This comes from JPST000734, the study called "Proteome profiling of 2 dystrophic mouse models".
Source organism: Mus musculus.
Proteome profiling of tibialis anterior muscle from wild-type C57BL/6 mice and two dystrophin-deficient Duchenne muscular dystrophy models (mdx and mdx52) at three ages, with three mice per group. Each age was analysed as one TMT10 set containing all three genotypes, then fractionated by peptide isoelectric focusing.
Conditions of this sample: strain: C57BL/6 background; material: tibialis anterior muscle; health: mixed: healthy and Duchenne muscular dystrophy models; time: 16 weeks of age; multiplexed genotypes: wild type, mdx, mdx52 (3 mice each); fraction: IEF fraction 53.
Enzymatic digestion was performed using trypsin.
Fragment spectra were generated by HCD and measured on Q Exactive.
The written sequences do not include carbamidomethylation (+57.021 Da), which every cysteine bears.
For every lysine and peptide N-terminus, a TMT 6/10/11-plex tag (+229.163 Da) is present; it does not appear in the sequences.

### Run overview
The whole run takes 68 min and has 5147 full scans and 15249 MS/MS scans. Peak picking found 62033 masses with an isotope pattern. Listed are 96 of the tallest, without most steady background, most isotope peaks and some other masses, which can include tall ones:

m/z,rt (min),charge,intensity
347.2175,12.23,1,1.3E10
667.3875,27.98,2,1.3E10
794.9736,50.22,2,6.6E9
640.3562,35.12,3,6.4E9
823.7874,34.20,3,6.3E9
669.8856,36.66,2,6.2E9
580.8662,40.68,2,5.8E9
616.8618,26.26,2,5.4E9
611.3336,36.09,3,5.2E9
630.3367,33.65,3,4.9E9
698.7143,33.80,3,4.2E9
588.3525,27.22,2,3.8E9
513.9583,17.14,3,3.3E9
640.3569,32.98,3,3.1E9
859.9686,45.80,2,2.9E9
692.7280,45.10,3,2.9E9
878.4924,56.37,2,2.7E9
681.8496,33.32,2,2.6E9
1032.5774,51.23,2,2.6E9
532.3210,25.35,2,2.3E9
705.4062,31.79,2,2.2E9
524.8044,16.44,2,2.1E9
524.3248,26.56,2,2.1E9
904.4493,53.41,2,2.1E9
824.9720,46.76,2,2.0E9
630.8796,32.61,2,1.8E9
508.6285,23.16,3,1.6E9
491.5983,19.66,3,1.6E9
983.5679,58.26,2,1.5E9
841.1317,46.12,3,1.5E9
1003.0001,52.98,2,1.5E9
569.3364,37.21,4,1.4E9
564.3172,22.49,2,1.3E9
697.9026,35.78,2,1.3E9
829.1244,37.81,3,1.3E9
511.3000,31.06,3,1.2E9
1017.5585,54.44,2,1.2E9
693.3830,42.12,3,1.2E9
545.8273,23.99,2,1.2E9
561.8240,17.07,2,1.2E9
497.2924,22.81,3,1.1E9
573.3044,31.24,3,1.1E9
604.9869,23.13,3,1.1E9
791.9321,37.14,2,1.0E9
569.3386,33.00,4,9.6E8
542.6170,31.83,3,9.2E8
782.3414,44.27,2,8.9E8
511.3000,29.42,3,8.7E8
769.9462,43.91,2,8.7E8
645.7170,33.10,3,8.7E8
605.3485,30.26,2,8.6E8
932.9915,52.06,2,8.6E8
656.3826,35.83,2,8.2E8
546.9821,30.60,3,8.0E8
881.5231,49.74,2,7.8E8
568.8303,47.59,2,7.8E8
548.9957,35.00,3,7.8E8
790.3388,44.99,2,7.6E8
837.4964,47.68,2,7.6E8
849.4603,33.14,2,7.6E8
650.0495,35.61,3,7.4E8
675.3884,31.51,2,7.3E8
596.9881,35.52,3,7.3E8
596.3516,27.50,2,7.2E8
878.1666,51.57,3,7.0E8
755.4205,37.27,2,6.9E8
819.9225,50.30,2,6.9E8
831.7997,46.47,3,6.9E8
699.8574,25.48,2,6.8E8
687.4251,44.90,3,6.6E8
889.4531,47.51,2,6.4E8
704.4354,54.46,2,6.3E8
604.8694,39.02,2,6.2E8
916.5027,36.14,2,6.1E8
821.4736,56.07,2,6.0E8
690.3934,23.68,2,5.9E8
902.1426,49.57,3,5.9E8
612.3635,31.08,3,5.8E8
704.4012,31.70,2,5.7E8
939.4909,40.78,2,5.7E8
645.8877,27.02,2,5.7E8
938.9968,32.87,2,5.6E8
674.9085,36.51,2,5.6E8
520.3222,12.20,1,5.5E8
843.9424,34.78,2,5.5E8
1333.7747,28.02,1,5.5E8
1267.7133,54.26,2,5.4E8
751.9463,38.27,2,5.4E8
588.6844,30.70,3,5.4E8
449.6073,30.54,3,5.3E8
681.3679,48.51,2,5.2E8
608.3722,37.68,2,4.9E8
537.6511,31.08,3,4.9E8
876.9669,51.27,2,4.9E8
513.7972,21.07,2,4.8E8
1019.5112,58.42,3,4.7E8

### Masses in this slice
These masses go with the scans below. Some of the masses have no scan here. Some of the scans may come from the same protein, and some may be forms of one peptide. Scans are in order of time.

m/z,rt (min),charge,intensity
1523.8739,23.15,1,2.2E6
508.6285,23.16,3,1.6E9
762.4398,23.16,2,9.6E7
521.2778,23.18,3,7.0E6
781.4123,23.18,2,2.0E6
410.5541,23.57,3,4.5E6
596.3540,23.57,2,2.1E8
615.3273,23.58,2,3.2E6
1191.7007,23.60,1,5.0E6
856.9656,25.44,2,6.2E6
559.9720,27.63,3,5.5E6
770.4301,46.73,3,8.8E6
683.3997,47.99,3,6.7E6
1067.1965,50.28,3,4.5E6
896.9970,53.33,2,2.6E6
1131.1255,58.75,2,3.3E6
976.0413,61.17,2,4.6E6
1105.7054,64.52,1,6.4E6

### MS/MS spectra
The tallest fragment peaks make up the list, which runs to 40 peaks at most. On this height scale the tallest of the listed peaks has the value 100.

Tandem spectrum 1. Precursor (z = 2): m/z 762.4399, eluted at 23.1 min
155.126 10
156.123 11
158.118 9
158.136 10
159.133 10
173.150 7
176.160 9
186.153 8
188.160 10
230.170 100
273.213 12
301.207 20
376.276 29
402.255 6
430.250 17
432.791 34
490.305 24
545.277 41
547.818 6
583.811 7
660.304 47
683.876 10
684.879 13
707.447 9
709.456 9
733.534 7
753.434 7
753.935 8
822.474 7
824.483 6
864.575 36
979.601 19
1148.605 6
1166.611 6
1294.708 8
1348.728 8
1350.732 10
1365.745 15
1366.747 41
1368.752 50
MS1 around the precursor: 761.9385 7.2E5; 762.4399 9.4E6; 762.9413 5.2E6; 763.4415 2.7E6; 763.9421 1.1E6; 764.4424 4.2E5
Ions assigned:
tag ion	230.17
b_4	660.30
b_3	545.28
y_3	864.58
y_1	376.28
y_4(2+)	490.31
b_1	301.21
y_4	979.60
b_2	430.25
a_1	273.21
precursor-H2O(2+) isotope	753.94
precursor-H2O(2+)	753.43
y_2	733.53
b_6	1148.61
y_5(2+)	547.82
a_2	402.26
Shortlist:
1) AEDDMKK, probability 99%

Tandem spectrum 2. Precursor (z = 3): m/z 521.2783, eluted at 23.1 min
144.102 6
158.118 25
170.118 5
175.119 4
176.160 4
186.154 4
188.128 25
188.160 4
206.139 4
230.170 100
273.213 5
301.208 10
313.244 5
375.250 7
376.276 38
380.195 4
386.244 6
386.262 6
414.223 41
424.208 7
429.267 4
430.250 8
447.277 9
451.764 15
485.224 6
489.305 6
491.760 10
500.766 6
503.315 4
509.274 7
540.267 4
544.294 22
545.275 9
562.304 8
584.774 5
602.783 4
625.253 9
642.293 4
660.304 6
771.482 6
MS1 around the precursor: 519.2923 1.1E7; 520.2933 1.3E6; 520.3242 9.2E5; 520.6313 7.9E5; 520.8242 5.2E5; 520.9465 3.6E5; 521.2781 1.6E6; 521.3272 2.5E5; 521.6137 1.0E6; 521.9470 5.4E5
Ions assigned: nothing assigned
Shortlist: unknown

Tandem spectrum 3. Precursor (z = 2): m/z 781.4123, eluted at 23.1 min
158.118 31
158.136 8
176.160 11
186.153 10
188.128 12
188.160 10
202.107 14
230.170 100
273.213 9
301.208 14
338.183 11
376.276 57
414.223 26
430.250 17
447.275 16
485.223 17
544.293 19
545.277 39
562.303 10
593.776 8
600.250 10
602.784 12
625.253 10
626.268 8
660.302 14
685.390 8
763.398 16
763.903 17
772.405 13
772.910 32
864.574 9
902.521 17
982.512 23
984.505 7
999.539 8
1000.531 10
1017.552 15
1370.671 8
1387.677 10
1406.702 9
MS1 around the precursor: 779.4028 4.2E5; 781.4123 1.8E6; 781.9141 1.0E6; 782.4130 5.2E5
Compared with scan 1, this peptide measures about 37.94 Da heavier. Shared peaks include scan 1's b_1, b_2, b_3, y_1 and y_3. Moved by the same mass: that scan's y_4 to 1017.55.
Ions assigned:
tag ion	230.17
y_1	376.28
b_3	545.28
b_2	430.25
y_4	1017.55
b_1	301.21
precursor-H2O(2+)	772.41
y_4-NH3	1000.53
y_3	864.57
a_1	273.21
y_4-H2O	999.54
b_6(2+)	593.78
Shortlist:
1) AEDDMKK and a calcium ion in place of two protons (+37.947 Da), position not fixed by the fragments, probability 90%

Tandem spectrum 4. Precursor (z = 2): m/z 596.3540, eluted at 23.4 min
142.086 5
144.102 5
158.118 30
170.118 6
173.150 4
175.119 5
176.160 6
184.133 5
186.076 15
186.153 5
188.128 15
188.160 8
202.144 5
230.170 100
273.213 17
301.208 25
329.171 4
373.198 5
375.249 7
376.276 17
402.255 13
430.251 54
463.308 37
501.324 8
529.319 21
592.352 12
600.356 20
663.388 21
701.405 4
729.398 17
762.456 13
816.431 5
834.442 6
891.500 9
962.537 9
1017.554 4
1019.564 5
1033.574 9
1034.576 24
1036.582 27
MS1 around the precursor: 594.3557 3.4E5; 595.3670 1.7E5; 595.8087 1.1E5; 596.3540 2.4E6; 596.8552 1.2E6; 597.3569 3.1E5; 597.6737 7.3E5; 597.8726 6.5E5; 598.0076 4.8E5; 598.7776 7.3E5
Ions assigned:
tag ion	230.17
b_2	430.25
y_2	463.31
b_1	301.21
y_4	663.39
b_3	529.32
b_4	600.36
a_1	273.21
b_5	729.40
y_1	376.28
a_2	402.26
y_5	762.46
y_3	592.35
y_6	891.50
a_3	501.32
b_6	816.43
a_5	701.41
Shortlist:
1) AEVAESK, probability 99%

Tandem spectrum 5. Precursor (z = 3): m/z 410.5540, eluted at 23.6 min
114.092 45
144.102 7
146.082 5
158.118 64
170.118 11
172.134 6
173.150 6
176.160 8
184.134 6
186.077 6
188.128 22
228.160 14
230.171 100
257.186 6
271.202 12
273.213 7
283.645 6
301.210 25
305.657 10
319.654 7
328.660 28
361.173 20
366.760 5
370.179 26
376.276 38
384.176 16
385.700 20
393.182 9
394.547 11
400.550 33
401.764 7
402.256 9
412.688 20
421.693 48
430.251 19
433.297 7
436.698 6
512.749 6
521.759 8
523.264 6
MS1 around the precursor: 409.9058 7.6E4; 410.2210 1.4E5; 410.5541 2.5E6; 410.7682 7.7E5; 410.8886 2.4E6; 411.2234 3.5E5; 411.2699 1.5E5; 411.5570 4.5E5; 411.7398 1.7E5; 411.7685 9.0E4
Ions assigned: nothing assigned
Shortlist: unidentified

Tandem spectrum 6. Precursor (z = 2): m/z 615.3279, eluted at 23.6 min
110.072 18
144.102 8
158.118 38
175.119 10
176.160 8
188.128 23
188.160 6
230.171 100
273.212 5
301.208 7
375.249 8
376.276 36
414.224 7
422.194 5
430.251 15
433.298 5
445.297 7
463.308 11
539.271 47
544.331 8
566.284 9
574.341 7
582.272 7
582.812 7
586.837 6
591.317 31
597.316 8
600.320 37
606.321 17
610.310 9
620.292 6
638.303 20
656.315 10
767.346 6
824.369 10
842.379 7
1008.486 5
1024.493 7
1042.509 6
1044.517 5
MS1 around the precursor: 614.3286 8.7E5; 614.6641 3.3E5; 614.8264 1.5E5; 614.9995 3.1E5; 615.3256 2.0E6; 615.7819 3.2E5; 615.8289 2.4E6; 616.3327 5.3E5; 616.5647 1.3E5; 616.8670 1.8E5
Relative to scan 4, this peptide measures about 37.95 Da heavier. Shared peaks include that scan's b_1, y_1 and y_2. Shifted by that mass: that scan's b_4 to 638.30, b_5 to 767.35.
Ions assigned:
tag ion	230.17
a_3	539.27
y_1	376.28
b_4	638.30
precursor-H2O(2+)	606.32
y_2	463.31
a_4	610.31
b_1	301.21
y_2-H2O	445.30
y_3-H2O	574.34
b_5	767.35
b_4-H2O	620.29
a_1	273.21
Shortlist:
1) AEVAESK, carrying a calcium ion in place of two protons (+37.947 Da) at an undetermined site, probability 90%

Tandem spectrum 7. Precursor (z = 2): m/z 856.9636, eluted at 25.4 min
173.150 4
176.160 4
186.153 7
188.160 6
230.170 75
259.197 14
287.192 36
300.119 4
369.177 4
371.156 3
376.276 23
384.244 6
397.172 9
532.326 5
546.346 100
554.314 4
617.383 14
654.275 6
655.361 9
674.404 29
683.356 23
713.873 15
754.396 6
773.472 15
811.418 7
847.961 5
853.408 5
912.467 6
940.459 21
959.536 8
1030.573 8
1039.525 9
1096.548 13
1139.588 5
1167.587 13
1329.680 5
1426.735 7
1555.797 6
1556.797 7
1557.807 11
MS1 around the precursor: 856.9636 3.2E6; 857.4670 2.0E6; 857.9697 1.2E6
Ions assigned:
y_3	546.35
tag ion	230.17
b_1	287.19
y_5	674.40
b_5	683.36
y_1	376.28
b_8	940.46
y_13(2+)	713.87
y_6	773.47
a_1	259.20
y_4	617.38
b_11	1167.59
b_10	1096.55
int. PP[Oxidation]GE	397.17
a_5	655.36
b_9	1039.53
y_8	959.54
y_9	1030.57
y_13	1426.74
b_7	811.42
b_6	754.40
a_8	912.47
b_2	384.24
a_11	1139.59
y_12	1329.68
precursor-H2O(2+)	847.96
b_4	554.31
int. P[Oxidation]GE	300.12
int. P[Oxidation]GEA	371.16
Shortlist:
1) GPP[Oxidation]GEAGEVGAP[Oxidation]GK, probability 75%

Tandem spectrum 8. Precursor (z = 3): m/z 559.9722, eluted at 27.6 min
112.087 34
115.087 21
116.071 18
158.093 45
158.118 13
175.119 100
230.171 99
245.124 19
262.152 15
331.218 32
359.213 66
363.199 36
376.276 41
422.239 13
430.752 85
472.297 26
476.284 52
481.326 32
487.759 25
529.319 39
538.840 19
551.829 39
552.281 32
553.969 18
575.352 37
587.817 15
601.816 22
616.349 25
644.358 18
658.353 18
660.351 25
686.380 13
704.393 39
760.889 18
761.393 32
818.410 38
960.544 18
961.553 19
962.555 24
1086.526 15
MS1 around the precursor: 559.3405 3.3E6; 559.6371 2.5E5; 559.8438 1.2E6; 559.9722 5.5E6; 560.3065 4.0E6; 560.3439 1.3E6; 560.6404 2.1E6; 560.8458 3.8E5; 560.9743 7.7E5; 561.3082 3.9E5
Ions assigned:
y_1	175.12
tag ion	230.17
y_7(2+)	430.75
b_1	359.21
y_4	476.28
y_1-NH3	158.09
b_3	529.32
y_6	704.39
b_6	818.41
y_5	575.35
y_3	363.20
imm. R-NH3	112.09
a_1	331.22
b_8(2+)	552.28
b_2	472.30
b_7(2+)	487.76
b_4	616.35
y_12(2+)	660.35
b_9(2+)	601.82
y_2-NH3	245.12
precursor-H2O(3+)	553.97
b_10(2+)	658.35
y_2	262.15
b_8-NH3	1086.53
y_6-H2O	686.38
y_7-NH3(2+)	422.24
Shortlist:
1) EIGSSDREVLTSR, probability 99%

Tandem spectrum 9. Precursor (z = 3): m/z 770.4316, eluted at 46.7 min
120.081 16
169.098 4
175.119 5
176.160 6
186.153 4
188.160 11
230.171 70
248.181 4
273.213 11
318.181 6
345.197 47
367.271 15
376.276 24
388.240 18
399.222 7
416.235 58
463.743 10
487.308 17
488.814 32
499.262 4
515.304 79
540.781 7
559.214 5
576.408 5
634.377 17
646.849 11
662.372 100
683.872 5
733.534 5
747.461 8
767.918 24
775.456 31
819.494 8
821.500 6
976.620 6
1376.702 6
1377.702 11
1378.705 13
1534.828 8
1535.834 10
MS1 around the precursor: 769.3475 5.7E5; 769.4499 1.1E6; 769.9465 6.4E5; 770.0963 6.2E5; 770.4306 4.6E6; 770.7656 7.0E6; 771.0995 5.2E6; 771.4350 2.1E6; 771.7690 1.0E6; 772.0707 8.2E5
Ions assigned:
b_4	662.37
b_3	515.30
tag ion	230.17
b_2	416.24
b_1	345.20
y_4(2+)	488.81
b_5	775.46
y_9(2+)	767.92
y_1	376.28
a_2	388.24
a_3	487.31
a_4	634.38
imm. F	120.08
y_2(2+)	367.27
y_6-NH3(2+)	646.85
y_9 isotope	1535.83
a_5	747.46
y_9	1534.83
y_4	976.62
int. AVF	318.18
y_2	733.53
y_7(2+)	683.87
int. PAGW[Dioxidation]D	559.21
int. PA	169.10
Shortlist:
1) DAVFIPAGW[Dioxidation]DNEKK, probability 85%

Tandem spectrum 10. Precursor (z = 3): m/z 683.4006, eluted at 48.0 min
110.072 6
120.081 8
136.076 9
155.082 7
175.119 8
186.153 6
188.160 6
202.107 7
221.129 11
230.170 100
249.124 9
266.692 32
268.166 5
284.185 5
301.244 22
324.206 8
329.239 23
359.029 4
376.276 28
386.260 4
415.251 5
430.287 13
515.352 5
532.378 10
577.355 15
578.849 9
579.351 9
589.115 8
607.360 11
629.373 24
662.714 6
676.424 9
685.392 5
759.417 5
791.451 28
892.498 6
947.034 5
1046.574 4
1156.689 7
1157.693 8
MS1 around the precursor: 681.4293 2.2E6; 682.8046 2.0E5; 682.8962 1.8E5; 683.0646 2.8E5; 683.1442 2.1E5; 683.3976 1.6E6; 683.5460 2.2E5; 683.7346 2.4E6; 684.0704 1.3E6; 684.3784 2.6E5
Ions assigned:
tag ion	230.17
y_2(2+)	266.69
b_5	791.45
y_1	376.28
y_9(2+)	629.37
b_1	329.24
a_1	301.24
b_3	577.36
b_2	430.29
int. TF-CO	221.13
y_2	532.38
y_8(2+) isotope	579.35
b_4	676.42
int. TF	249.12
y_8(2+)	578.85
y_3(2+)	324.21
imm. F	120.08
y_8 isotope	1157.69
y_8	1156.69
int. PG	155.08
b_6	892.50
y_4-NH3	759.42
int. PGI	268.17
y_2-NH3	515.35
b_8	1046.57
Shortlist:
1) VTFVDTPGIIEN[Deamidated]RK, probability 99%

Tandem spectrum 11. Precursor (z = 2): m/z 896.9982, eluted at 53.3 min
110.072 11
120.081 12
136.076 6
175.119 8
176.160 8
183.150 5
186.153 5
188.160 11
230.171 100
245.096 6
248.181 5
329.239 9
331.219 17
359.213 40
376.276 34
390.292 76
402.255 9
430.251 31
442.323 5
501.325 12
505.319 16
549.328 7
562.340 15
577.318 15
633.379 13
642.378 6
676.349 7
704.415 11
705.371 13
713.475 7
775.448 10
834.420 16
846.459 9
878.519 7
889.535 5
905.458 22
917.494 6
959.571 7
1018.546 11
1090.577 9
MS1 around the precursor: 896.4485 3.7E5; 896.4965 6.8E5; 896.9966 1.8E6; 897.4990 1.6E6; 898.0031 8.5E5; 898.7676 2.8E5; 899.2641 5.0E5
Ions assigned: nothing assigned
Shortlist: not identified

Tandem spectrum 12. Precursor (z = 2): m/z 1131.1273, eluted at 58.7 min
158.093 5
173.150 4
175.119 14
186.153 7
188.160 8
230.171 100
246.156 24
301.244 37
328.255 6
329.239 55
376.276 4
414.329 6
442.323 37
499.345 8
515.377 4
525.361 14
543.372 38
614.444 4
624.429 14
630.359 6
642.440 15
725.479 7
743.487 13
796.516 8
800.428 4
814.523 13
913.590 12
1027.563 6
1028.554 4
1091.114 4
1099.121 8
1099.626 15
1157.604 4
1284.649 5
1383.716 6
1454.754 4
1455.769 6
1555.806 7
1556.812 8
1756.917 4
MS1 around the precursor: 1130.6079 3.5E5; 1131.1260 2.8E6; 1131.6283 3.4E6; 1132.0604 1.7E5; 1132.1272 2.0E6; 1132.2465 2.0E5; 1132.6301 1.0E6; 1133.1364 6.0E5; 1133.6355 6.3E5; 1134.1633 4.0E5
Ions assigned:
tag ion	230.17
b_1	329.24
b_3	543.37
a_1	301.24
b_2	442.32
y_2	246.16
precursor-CH4SO(2+) isotope	1099.63
b_4	642.44
b_4-H2O	624.43
b_3-H2O	525.36
y_1	175.12
b_5	743.49
b_6	814.52
b_7	913.59
y_15-CH4SO isotope	1556.81
precursor-CH4SO(2+)	1099.12
b_6-H2O	796.52
b_5-H2O	725.48
y_15-CH4SO	1555.81
y_6	630.36
y_14-CH4SO isotope	1455.77
y_13-CH4SO	1383.72
a_2	414.33
y_1-NH3	158.09
y_12-CH4SO	1284.65
y_8-CH4SO	800.43
a_3	515.38
a_4	614.44
y_14-CH4SO	1454.75
Shortlist:
1) VLTVTAVQENLM[Oxidation]SALAEAR, probability 99%

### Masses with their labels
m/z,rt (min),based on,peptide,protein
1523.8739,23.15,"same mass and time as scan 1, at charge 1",AEDDMKK,Tnnt3
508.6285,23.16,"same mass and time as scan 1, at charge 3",AEDDMKK,Tnnt3
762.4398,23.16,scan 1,AEDDMKK,Tnnt3
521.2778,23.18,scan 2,unknown,-
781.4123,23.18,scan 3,AEDDMKK with a calcium ion in place of two protons (+37.947 Da) (unlocalised),Tnnt3
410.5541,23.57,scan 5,unknown,-
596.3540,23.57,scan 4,AEVAESK,Tpm2
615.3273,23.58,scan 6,"AEVAESK and a calcium ion in place of two protons (+37.947 Da), position not fixed by the fragments",Tpm2
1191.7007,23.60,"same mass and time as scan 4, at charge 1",AEVAESK,Tpm2
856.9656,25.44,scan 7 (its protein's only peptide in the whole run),GPP[Oxidation]GEAGEVGAP[Oxidation]GK (uncertain),"Col22a1, if the peptide is right (rests on one peptide)"
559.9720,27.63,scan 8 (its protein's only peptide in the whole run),EIGSSDREVLTSR,Pnpt1 (rests on one peptide)
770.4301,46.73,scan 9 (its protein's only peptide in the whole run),DAVFIPAGW[Dioxidation]DNEKK,Dync1li2 (rests on one peptide)
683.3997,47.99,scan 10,VTFVDTPGIIEN[Deamidated]RK,Srl
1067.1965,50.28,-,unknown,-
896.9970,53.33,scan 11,unknown,-
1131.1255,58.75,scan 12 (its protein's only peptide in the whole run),VLTVTAVQENLM[Oxidation]SALAEAR,Gart (rests on one peptide)
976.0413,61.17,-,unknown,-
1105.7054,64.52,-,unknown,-